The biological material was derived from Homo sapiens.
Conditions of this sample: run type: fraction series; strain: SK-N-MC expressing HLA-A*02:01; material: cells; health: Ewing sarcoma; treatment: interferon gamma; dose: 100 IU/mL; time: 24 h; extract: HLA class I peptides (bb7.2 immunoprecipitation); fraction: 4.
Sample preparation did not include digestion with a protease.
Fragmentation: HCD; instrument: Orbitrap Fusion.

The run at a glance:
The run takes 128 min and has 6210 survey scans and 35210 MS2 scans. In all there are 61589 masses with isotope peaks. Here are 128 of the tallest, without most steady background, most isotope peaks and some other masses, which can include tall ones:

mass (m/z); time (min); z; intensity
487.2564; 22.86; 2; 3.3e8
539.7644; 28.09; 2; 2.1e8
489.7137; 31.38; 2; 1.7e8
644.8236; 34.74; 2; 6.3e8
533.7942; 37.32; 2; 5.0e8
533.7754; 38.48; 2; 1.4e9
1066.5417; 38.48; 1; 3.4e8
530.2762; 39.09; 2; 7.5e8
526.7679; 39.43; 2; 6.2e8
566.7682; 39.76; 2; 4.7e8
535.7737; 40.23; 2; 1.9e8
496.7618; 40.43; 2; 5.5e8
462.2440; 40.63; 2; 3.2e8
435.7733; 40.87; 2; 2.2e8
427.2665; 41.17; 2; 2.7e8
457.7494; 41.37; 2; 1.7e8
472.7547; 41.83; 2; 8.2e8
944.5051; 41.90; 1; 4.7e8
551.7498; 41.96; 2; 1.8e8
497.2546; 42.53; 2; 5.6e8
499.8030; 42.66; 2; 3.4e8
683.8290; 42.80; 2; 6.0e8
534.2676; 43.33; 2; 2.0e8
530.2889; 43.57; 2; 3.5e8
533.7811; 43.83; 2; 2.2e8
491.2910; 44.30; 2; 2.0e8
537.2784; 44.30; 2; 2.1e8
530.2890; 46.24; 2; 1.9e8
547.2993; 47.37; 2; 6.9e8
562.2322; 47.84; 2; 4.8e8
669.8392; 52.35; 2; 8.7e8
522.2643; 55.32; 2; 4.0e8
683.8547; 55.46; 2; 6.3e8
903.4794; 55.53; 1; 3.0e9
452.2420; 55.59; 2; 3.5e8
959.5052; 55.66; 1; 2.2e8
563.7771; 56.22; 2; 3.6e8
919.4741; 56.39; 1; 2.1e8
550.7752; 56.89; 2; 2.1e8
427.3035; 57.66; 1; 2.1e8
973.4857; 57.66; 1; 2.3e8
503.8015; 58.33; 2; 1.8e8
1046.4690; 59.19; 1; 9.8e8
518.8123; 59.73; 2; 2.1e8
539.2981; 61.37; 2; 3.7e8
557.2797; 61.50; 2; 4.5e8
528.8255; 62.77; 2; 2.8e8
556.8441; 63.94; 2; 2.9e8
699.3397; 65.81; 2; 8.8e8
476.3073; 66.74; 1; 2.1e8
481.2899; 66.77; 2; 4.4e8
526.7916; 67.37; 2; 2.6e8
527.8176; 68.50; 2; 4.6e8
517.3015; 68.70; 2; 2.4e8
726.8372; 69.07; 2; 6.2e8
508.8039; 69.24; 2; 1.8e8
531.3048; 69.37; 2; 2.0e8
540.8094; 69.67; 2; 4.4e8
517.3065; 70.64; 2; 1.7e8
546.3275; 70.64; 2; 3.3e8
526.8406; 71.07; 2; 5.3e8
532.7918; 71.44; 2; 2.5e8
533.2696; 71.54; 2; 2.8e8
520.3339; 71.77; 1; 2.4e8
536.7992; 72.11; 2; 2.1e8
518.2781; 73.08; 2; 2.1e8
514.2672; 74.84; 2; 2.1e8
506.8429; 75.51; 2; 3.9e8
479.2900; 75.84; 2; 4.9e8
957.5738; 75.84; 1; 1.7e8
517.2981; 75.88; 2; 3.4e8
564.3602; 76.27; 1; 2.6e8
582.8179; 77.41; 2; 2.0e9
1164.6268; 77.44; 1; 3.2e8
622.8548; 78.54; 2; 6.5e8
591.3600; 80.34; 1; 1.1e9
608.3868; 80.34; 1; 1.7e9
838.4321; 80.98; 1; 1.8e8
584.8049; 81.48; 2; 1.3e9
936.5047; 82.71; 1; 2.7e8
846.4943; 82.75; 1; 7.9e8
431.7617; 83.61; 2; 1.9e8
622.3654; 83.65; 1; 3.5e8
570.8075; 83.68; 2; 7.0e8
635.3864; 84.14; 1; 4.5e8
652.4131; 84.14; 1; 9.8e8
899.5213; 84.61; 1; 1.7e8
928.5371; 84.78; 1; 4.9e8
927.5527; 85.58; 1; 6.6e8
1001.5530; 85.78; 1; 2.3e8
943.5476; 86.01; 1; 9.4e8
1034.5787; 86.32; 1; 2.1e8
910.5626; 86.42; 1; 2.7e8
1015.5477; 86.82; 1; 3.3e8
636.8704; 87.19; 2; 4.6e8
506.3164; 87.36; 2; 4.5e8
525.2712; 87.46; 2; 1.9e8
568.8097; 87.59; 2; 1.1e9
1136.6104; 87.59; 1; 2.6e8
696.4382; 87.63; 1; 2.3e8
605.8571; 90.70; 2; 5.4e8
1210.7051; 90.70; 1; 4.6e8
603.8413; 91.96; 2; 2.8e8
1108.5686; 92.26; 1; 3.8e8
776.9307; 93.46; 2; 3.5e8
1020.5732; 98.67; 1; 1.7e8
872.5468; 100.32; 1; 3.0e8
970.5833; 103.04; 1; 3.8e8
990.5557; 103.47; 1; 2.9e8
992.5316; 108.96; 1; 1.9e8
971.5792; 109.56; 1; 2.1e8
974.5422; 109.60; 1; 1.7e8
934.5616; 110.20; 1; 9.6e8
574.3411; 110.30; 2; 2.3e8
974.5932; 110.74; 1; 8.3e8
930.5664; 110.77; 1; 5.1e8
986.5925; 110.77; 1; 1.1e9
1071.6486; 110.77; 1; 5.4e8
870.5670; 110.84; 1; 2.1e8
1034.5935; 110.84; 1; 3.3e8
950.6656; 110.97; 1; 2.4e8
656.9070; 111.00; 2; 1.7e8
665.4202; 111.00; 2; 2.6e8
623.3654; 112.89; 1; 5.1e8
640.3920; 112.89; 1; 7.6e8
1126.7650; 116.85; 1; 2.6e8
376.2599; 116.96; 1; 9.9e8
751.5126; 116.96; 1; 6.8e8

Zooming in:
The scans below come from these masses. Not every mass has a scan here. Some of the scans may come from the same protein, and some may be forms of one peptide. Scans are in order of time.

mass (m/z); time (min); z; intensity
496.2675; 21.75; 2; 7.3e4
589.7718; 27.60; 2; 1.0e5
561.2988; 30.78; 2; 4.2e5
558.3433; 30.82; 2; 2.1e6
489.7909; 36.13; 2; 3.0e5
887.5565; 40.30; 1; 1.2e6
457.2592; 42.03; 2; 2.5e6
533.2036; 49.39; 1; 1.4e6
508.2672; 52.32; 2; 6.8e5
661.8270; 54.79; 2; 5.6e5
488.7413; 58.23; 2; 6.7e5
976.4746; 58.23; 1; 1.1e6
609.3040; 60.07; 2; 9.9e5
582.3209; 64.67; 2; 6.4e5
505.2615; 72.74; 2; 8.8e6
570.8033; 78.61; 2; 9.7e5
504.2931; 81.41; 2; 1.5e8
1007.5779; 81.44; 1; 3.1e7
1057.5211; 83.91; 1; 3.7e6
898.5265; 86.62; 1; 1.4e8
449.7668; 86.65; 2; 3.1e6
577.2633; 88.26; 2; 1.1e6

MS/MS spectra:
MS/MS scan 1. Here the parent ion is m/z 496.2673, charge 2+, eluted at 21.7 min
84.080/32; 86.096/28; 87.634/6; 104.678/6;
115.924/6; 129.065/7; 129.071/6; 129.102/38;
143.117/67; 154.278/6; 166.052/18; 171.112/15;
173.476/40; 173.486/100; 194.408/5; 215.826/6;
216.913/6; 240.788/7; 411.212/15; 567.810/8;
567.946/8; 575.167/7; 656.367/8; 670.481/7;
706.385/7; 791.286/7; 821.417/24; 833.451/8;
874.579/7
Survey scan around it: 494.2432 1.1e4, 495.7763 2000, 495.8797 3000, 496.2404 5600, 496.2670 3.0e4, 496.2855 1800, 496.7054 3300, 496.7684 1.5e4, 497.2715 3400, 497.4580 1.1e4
Peptide call: unassigned

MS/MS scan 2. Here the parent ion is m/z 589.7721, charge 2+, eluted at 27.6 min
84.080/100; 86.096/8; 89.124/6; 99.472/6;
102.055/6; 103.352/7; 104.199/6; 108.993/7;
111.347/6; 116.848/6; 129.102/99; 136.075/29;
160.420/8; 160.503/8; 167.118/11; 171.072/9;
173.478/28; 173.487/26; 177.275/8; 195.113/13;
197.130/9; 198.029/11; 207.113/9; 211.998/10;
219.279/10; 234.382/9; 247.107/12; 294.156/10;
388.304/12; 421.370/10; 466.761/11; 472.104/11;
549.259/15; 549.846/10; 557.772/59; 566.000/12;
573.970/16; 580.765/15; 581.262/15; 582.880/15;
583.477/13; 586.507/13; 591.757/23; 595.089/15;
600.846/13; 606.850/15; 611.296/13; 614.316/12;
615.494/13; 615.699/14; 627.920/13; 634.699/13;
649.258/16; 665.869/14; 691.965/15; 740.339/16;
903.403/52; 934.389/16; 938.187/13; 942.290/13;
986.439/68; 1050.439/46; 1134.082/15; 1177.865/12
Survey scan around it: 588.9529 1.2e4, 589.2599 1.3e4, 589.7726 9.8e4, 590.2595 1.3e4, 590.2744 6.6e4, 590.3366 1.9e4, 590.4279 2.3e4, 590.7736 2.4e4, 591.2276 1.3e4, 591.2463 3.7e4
Peptide call: KM[+15.9949]YERMYAA [95%]
Peak assignments:
84.080  immonium K-NH3
102.055  immonium E
136.075  immonium Y
557.772  prec-CH4SO^2
580.765  prec-H2O^2
581.262  prec-NH3^2
611.296  y5
740.339  y6
903.403  y7
986.439  y8-CH4SO
1050.439  y8

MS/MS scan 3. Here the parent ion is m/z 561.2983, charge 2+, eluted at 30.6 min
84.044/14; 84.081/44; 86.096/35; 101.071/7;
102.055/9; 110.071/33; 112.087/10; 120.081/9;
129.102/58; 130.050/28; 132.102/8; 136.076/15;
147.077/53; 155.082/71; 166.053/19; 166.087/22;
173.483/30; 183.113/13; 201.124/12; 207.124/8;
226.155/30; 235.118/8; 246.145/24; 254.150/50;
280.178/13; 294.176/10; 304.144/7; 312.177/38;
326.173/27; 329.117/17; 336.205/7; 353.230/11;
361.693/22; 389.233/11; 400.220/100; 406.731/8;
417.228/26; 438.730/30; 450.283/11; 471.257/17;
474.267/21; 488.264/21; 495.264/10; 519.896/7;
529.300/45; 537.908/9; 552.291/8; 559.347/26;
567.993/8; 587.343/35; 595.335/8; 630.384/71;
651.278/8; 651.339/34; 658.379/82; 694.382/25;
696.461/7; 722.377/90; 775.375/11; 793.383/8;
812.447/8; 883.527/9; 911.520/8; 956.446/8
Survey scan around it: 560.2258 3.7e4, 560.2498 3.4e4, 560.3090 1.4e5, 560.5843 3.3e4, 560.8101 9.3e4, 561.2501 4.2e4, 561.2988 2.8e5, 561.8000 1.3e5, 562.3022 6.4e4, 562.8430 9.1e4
Peptide call: RM[+15.9949]LPHAPGVQ [99%]
Peak assignments:
84.044  immonium Q-NH3
86.096  immonium L/I
101.071  immonium Q
110.071  immonium H
112.087  immonium R-NH3
130.050  y1-NH3
147.077  y1
246.145  y2
254.150  int PGV
304.144  b2
326.173  b5^2
353.230  b3-CH4SO
361.693  b6^2
389.233  a3
400.220  y4
417.228  b3
438.730  b8^2
450.283  b4-CH4SO
471.257  y5
488.264  b9^2
529.300  prec-CH4SO^2
552.291  prec-H2O^2
587.343  b5-CH4SO
651.339  b5
658.379  b6-CH4SO
694.382  a6
722.377  b6
911.520  b9-CH4SO

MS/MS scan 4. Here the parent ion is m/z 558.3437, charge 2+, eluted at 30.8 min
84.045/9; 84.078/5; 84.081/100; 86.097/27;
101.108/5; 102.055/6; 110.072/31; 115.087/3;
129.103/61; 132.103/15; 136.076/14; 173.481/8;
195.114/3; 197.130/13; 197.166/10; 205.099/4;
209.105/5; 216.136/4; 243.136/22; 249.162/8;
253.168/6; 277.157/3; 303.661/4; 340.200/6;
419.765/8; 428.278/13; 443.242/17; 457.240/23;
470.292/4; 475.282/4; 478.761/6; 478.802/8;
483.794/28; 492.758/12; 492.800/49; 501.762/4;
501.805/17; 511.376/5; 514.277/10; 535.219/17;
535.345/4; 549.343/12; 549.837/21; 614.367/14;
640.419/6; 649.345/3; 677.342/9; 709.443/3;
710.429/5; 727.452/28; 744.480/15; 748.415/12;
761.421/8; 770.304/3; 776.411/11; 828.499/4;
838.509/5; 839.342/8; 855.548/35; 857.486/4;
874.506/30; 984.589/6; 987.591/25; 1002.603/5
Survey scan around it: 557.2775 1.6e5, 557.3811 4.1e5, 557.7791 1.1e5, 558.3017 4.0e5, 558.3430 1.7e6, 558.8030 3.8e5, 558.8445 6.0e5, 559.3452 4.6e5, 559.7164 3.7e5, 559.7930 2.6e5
Peptide call: KLLRESKEL [99%]
Peak assignments:
84.045  immonium E-H2O
84.081  immonium K-NH3
86.097  immonium L/I
101.108  a1
102.055  immonium E
132.103  y1
216.136  int SK
243.136  y2-H2O
419.765  b7-NH3^2
428.278  b7^2
483.794  b8-H2O^2
492.800  b8^2
511.376  b4
549.343  prec-H2O^2
549.837  prec-NH3^2
640.419  b5
709.443  b6-H2O
710.429  b6-NH3
727.452  b6
761.421  y6
855.548  b7
857.486  y7-NH3
874.506  y7
984.589  b8
987.591  y8

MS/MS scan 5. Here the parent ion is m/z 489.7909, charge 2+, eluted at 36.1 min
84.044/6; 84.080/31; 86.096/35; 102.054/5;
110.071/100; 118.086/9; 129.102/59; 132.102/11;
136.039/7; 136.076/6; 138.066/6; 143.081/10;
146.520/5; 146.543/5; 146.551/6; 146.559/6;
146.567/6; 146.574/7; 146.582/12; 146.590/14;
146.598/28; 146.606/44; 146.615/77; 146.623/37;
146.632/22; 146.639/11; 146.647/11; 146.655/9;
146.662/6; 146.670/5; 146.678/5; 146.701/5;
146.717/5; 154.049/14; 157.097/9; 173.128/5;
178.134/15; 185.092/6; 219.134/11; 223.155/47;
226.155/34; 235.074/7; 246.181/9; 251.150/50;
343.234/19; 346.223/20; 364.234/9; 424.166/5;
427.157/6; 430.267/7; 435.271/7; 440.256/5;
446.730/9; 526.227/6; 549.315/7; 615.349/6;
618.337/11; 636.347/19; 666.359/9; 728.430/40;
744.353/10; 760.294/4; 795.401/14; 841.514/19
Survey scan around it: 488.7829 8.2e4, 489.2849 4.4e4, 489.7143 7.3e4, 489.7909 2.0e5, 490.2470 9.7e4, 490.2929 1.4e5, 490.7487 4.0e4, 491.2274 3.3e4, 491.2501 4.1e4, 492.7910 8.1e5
Peptide call: HLLANSPKV [99%]
Peak assignments:
84.080  immonium K-NH3
86.096  immonium L/I
110.071  immonium H
118.086  y1
223.155  a2
246.181  y2
251.150  b2
343.234  y3
346.223  b3-H2O
364.234  b3
430.267  y4
435.271  b4
549.315  b5
615.349  y6
618.337  b6-H2O
636.347  b6
728.430  y7
841.514  y8

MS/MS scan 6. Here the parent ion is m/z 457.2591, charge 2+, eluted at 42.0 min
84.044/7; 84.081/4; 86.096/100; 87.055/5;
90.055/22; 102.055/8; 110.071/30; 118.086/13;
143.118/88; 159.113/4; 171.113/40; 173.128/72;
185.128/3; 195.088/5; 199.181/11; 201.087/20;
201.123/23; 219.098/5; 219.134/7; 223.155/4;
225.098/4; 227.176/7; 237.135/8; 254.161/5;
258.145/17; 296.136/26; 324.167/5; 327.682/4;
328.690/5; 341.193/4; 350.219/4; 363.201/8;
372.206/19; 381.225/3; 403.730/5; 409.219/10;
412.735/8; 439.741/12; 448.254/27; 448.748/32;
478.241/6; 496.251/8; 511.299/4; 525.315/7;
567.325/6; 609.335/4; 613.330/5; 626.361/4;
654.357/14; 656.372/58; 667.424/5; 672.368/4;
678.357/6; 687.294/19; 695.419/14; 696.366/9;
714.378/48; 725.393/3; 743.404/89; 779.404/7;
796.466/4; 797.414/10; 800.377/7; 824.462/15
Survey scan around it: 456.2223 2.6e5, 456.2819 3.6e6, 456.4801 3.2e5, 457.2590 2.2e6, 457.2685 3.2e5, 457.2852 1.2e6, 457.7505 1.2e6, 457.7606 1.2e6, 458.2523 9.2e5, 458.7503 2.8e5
Peptide call: unknown
Seems to contain ions of: SLTGHISTV [z=2] - y1 118.086, b2 201.123, y2 219.134, b5 496.251, b6 609.335, y6 613.330, b7 696.366, y7 714.378, b8 797.414

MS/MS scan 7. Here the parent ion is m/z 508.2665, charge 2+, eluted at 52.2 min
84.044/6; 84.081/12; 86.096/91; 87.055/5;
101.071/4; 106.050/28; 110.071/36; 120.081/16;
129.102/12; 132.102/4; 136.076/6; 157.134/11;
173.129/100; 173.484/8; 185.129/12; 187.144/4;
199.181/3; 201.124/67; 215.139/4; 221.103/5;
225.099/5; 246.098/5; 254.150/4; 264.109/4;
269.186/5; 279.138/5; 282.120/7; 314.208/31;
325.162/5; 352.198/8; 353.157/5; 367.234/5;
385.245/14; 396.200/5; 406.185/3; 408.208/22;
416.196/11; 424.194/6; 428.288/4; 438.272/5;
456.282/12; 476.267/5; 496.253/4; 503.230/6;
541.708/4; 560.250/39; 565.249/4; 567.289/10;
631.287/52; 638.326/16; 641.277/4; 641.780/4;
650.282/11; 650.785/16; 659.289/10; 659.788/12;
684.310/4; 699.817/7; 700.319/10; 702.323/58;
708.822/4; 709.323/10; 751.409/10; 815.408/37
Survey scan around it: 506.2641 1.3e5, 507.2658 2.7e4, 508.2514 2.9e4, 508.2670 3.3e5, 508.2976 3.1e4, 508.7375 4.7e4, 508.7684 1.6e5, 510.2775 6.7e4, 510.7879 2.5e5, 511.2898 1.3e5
Peptide call: SLLAAGSHM[+15.9949]L [99%]
Peak assignments:
86.096  immonium L/I
110.071  immonium H
132.102  y1
157.134  int LA-CO
173.129  a2
185.129  int LA
201.124  b2
215.139  y2-CH4SO
225.099  int SH
264.109  int GSH-H2O
279.138  y2
282.120  int GSH
314.208  b3
352.198  y3-CH4SO
353.157  int AGSH
367.234  b4-H2O
385.245  b4
408.208  y8^2
416.196  y3
428.288  a5
438.272  b5-H2O
456.282  b5
476.267  prec-CH4SO^2
496.253  y5-CH4SO
503.230  y4
560.250  y5
567.289  y6-CH4SO
631.287  y6
638.326  y7-CH4SO
684.310  y7-H2O
702.323  y7
751.409  y8-CH4SO
815.408  y8

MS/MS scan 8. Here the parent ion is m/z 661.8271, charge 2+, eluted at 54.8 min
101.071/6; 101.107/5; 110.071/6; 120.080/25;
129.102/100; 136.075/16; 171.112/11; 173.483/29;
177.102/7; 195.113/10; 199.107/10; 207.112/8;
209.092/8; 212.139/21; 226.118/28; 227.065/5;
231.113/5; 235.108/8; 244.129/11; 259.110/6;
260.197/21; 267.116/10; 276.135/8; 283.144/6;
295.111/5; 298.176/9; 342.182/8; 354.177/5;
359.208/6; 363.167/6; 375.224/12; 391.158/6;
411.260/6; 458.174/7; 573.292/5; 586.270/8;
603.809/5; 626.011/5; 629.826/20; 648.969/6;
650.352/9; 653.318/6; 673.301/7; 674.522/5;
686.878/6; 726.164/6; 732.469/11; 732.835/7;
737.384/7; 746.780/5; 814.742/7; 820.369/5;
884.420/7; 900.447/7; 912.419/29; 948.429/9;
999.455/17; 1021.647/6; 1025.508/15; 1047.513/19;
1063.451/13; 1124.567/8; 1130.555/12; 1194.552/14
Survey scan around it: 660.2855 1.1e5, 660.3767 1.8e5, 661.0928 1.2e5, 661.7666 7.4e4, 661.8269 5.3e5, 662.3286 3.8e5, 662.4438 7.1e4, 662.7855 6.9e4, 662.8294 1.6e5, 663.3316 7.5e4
Peptide call: KM[+15.9949]FYSFQDKL [99%]
Peak assignments:
101.071  immonium Q
101.107  a1
120.080  immonium F
136.075  immonium Y
212.139  b2-CH4SO
259.110  b2-NH3
260.197  y2
276.135  b2
359.208  b3-CH4SO
363.167  int SFQ
375.224  y3
391.158  int FQD
458.174  int M[+15.9949]FY
586.270  b4
629.826  prec-CH4SO^2
650.352  y5
653.318  prec-NH3^2
673.301  b5
737.384  y6
820.369  b6
900.447  y7
948.429  b7
999.455  b8-CH4SO
1047.513  y8
1063.451  b8
1130.555  y9-CH4SO
1194.552  y9

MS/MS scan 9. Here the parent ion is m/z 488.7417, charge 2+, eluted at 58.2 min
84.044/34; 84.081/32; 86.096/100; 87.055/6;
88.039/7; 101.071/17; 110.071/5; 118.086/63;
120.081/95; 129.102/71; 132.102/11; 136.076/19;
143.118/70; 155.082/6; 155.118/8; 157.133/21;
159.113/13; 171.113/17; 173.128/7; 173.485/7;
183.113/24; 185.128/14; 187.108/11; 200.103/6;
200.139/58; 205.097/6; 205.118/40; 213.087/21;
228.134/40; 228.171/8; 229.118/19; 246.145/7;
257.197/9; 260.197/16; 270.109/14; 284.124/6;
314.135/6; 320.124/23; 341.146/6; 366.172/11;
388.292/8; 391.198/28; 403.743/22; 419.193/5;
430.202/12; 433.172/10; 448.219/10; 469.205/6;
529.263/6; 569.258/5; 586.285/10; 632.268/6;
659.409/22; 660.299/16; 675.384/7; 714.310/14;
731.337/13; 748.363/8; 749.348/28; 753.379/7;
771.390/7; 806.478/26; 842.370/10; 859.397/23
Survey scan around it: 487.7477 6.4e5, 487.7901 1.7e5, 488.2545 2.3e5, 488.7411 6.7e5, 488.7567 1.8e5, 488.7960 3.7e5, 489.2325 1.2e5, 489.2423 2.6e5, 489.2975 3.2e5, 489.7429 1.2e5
Peptide call: NLYGPDAQV [99%]
Peak assignments:
84.044  immonium Q-NH3
86.096  immonium L/I
87.055  a1
88.039  immonium D
101.071  immonium Q
118.086  y1
136.076  immonium Y
200.139  a2
228.134  b2
229.118  y2-NH3
246.145  y2
270.109  int GPD
284.124  int PDA
341.146  int GPDA
391.198  b3
433.172  int YGPD
448.219  b4
529.263  y5
569.258  y6-NH3
586.285  y6
660.299  b6
714.310  b7-NH3
731.337  b7
749.348  y7
842.370  b8-NH3
859.397  b8

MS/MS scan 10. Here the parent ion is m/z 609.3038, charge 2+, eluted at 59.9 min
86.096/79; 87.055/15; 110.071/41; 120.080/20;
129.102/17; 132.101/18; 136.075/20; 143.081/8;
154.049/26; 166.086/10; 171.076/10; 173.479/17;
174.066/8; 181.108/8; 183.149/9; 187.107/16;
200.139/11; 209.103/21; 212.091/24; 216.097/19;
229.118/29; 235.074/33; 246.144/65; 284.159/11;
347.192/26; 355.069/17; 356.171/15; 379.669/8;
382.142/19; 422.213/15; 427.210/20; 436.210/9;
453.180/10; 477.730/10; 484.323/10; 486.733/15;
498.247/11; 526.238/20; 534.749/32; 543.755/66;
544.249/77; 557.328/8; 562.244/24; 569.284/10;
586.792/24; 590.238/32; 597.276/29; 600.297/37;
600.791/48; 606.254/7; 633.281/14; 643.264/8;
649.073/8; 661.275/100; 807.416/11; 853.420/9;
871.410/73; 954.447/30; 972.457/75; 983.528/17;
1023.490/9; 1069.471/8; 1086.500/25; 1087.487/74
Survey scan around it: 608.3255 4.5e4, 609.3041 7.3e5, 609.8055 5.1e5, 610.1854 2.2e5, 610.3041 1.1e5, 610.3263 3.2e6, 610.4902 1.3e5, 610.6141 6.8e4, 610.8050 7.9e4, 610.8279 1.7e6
Peptide call: SM[+15.9949]FAHAPLTNI [99%]
Peak assignments:
86.096  immonium L/I
87.055  immonium N
110.071  immonium H
120.080  immonium F
132.101  y1
171.076  b2-CH4SO
181.108  int AH-CO
209.103  int AH
216.097  int TN
229.118  y2-NH3
235.074  b2
246.144  y2
347.192  y3
356.171  int FAH
379.669  b7^2
382.142  b3
427.210  int FAHA
436.210  b8^2
453.180  b4
477.730  b9-H2O^2
486.733  b9^2
526.238  b5-CH4SO
534.749  b10-H2O^2
543.755  b10^2
557.328  y5
562.244  a5
590.238  b5
597.276  b6-CH4SO
600.297  prec-H2O^2
600.791  prec-NH3^2
633.281  a6
643.264  b6-H2O
661.275  b6
807.416  b8-CH4SO
871.410  b8
954.447  b9-H2O
972.457  b9
983.528  y9
1069.471  b10-NH3
1086.500  b10

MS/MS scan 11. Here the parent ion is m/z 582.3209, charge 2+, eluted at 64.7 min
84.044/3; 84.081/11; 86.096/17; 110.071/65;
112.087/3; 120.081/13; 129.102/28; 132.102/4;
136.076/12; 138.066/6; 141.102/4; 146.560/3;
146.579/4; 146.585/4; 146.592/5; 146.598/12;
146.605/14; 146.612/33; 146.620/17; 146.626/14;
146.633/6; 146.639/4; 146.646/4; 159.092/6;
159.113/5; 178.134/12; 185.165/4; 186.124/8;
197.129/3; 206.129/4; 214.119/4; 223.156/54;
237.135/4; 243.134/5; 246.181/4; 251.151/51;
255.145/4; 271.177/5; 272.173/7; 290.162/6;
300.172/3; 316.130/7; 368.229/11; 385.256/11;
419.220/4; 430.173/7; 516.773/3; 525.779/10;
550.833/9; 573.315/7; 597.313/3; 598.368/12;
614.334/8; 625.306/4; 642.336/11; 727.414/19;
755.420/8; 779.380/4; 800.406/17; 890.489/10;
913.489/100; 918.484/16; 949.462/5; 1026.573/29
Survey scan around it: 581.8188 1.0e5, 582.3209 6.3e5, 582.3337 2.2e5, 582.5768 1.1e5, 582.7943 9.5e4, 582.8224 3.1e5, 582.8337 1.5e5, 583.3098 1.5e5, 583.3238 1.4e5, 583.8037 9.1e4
Peptide call: HLWENVPRI [99%]
Peak assignments:
84.044  immonium E-H2O
86.096  immonium L/I
110.071  immonium H
112.087  immonium R-NH3
132.102  y1
159.092  immonium W
186.124  int NV-CO
197.129  int VP
214.119  int NV
223.156  a2
251.151  b2
271.177  y2-NH3
300.172  int LW
316.130  int WE
368.229  y3-NH3
385.256  y3
419.220  b3-H2O
430.173  int WEN
516.773  b8^2
573.315  prec-H2O^2
598.368  y5
727.414  y6
779.380  b6
913.489  y7
1026.573  y8

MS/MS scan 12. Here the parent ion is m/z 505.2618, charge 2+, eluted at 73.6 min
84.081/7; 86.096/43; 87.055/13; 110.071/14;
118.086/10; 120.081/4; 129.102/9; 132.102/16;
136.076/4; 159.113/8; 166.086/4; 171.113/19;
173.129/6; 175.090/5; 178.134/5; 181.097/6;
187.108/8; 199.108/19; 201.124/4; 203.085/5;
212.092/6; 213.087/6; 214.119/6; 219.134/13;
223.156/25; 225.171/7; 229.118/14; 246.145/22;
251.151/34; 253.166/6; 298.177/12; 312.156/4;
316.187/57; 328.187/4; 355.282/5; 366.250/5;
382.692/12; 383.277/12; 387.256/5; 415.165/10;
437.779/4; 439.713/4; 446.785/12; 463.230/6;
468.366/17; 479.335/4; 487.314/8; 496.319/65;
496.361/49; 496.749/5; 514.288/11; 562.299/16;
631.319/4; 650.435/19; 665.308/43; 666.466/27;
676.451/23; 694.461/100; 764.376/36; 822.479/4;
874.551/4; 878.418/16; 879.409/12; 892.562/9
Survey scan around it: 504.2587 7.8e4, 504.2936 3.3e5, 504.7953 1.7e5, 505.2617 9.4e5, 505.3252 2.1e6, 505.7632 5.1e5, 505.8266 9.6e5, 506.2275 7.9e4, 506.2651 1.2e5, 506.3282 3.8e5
Peptide call: HLPDVCVNL [99%]
Peak assignments:
86.096  immonium L/I
87.055  immonium N
110.071  immonium H
132.102  y1
223.156  a2
229.118  y2-NH3
246.145  y2
251.151  b2
312.156  int PDV
328.187  y3-NH3
382.692  b7^2
415.165  int PDVC
439.713  b8^2
463.230  b4
496.749  prec-NH3^2
562.299  b5
665.308  b6
764.376  b7
878.418  b8
Probable co-eluting peptide: RLLLPTPTV [z=2] - y1 118.086, y2 219.134, y3 316.187, b3 383.277, b4 496.361, y5 514.288, b6 694.461, b8 892.562

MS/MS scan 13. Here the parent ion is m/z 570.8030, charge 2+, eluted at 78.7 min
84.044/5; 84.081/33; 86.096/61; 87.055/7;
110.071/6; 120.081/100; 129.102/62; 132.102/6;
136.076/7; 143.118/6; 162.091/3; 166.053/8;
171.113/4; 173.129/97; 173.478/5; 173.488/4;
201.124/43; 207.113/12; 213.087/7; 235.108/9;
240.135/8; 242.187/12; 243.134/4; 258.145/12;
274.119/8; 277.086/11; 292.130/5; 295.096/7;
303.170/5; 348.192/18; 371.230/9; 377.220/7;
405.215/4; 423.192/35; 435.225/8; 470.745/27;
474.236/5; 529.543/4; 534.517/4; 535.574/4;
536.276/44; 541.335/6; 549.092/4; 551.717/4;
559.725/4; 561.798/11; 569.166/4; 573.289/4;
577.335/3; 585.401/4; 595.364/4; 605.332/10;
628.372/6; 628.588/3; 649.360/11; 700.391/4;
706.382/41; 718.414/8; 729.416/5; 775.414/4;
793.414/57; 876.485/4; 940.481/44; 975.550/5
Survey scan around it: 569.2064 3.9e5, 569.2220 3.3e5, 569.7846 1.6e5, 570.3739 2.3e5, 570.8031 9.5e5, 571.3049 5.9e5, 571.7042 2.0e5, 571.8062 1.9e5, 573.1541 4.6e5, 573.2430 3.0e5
Peptide call: SLFSGILKEM[+15.9949] [99%]
Peak assignments:
84.044  immonium E-H2O
84.081  immonium K-NH3
86.096  immonium L/I
120.081  immonium F
143.118  int GI-CO
166.053  y1
171.113  int GI
173.129  a2
201.124  b2
207.113  int FS-CO
235.108  int FS
240.135  int KE-H2O
242.187  int LK
258.145  int KE
274.119  int FSG-H2O
277.086  y2-H2O
292.130  int FSG
295.096  y2
348.192  b3
371.230  int LKE
405.215  int LFSG
423.192  y3
435.225  b4
470.745  y8^2
474.236  b5-H2O
536.276  y4
561.798  prec-H2O^2
577.335  a6
605.332  b6
649.360  y5
706.382  y6
718.414  b7
729.416  y7-CH4SO
793.414  y7
876.485  y8-CH4SO
940.481  y8
975.550  b9

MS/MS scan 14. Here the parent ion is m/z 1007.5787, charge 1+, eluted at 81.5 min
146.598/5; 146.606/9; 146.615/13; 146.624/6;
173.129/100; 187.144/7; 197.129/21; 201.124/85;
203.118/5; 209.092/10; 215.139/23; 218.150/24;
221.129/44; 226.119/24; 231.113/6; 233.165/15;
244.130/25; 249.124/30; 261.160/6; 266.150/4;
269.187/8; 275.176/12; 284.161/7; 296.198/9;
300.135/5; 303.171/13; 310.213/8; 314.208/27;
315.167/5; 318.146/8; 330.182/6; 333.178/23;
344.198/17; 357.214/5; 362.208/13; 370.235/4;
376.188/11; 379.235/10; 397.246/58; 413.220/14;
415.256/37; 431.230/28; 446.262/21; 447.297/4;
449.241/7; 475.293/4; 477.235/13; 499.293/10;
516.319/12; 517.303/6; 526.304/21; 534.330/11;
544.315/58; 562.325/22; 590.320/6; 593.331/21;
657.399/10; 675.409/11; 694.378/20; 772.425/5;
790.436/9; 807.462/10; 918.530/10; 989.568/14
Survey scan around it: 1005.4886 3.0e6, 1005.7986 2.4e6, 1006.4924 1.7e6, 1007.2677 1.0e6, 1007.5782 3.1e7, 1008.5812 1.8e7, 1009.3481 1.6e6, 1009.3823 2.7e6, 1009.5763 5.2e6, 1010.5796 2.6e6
Peptide call: SLLTFIDKA [99%]
Peak assignments:
173.129  a2
187.144  int LT-CO
197.129  int LT-H2O
201.124  b2
215.139  int LT
218.150  y2
221.129  int TF-CO
231.113  int TF-H2O
233.165  int FI-CO
244.130  int DK
249.124  int TF
261.160  int FI
314.208  b3
315.167  y3-H2O
333.178  y3
344.198  int LTF-H2O
357.214  int IDK
362.208  int LTF
376.188  int FID
397.246  b4-H2O
415.256  b4
446.262  y4
475.293  int LLTF
477.235  int TFID
534.330  a5
544.315  b5-H2O
562.325  b5
593.331  y5
657.399  b6-H2O
675.409  b6
694.378  y6
772.425  b7-H2O
790.436  b7
807.462  y7
918.530  b8
989.568  prec-H2O

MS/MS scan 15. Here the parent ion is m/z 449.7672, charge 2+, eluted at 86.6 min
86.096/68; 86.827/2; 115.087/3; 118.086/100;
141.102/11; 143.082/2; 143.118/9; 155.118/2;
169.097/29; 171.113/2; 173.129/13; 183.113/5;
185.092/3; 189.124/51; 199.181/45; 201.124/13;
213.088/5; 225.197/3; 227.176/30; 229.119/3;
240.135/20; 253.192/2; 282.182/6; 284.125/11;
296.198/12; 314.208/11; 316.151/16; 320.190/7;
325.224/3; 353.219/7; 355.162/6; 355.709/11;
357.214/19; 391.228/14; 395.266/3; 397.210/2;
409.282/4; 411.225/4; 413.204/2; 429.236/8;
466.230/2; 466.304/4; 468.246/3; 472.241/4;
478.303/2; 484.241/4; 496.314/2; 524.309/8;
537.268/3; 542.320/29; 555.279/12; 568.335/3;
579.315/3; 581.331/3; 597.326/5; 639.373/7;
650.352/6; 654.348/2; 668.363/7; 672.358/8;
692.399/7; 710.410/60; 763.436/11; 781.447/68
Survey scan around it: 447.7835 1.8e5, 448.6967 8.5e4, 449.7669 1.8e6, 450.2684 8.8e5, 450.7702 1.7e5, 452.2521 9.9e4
Peptide call: LLSLDPAAV [99%]
Peak assignments:
86.096  immonium L/I
115.087  int AA-CO
118.086  y1
141.102  int PA-CO
143.082  int AA
169.097  int PA
171.113  y2-H2O
173.129  int LS-CO
183.113  int LS-H2O
185.092  int DP-CO
189.124  y2
199.181  a2
201.124  int LS
213.088  int DP
227.176  b2
229.119  int LD
240.135  int PAA
284.125  int DPA
296.198  b3-H2O
314.208  b3
316.151  int SLD
355.162  int DPAA
357.214  y4
397.210  int LDPA
409.282  b4-H2O
413.204  int SLDP
429.236  int LSLD
472.241  y5
524.309  b5-H2O
542.320  b5
639.373  b6
654.348  y7-H2O
672.358  y7
692.399  b7-H2O
710.410  b7
763.436  b8-H2O
781.447  b8

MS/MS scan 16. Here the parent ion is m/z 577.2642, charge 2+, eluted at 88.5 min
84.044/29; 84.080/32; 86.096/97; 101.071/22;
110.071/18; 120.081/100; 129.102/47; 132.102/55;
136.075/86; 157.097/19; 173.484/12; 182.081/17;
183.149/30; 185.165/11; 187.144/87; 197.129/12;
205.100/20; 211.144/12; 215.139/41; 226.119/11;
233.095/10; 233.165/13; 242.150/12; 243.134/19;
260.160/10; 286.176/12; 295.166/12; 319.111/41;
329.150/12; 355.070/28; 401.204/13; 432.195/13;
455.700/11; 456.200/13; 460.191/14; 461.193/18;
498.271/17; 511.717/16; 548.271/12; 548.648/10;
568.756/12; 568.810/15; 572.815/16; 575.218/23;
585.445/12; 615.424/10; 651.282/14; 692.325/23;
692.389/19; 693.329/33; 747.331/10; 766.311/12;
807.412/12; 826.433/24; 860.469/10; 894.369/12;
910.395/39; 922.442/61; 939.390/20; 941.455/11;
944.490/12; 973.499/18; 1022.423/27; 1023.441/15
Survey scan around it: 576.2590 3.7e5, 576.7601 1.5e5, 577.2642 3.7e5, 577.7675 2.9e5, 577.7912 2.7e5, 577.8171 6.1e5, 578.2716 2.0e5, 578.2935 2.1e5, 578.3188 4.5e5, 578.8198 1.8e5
Peptide call: TLADFCDQQL [99%]
Peak assignments:
84.044  immonium Q-NH3
86.096  immonium L/I
101.071  immonium Q
120.081  immonium F
132.102  y1
187.144  a2
197.129  b2-H2O
215.139  b2
242.150  y2-H2O
243.134  y2-NH3
260.160  y2
286.176  b3
401.204  b4
548.271  b5
568.756  prec-NH3^2
651.282  b6
766.311  b7
894.369  b8
939.390  y8
1022.423  b9

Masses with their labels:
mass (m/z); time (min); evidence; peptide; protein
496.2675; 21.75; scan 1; unknown; -
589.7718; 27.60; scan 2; KM[+15.9949]YERMYAA; PRKDC
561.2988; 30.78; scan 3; RM[+15.9949]LPHAPGVQ; HDAC1 (or a close relative)
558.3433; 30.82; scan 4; KLLRESKEL; TNRC18
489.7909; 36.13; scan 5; HLLANSPKV; DROSHA
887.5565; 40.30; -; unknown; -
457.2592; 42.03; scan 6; unknown; -
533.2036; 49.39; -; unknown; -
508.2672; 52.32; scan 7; SLLAAGSHM[+15.9949]L; TNRC18
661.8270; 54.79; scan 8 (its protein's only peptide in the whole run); KM[+15.9949]FYSFQDKL; STK38 (rests on one peptide)
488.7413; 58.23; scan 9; NLYGPDAQV; PRKDC
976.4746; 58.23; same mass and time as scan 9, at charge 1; NLYGPDAQV; PRKDC
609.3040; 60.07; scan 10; SM[+15.9949]FAHAPLTNI; DROSHA
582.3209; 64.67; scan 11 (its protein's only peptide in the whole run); HLWENVPRI; FAM227B (rests on one peptide)
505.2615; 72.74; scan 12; HLPDVCVNL; PRKDC
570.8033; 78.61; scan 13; SLFSGILKEM[+15.9949]; PRKDC
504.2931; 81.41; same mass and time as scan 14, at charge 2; SLLTFIDKA; PRKDC
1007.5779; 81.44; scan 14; SLLTFIDKA; PRKDC
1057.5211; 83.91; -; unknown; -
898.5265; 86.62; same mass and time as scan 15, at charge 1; LLSLDPAAV; PRKDC
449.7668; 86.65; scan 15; LLSLDPAAV; PRKDC
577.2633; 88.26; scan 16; TLADFCDQQL; PRKDC

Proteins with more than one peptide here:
- Scans 2, 9, 12, 13, 14, 15 and 16: 7 peptides of DNA-dependent protein kinase catalytic subunit (PRKDC, P78527). These scans cover residues 1394-1402, 1435-1443, 2811-2820, 2868-2876, 3060-3068, 3415-3424 and 3608-3616 of its 4128 residues.
- Scans 4 and 7: 2 peptides of Trinucleotide repeat-containing gene 18 protein (TNRC18, O15417). These scans cover residues 749-757 and 1420-1429 of its 2968 residues.
- Scans 5 and 10: 2 peptides of Ribonuclease 3 (DROSHA, Q9NRR4). These scans cover residues 605-615 and 802-810 of its 1374 residues.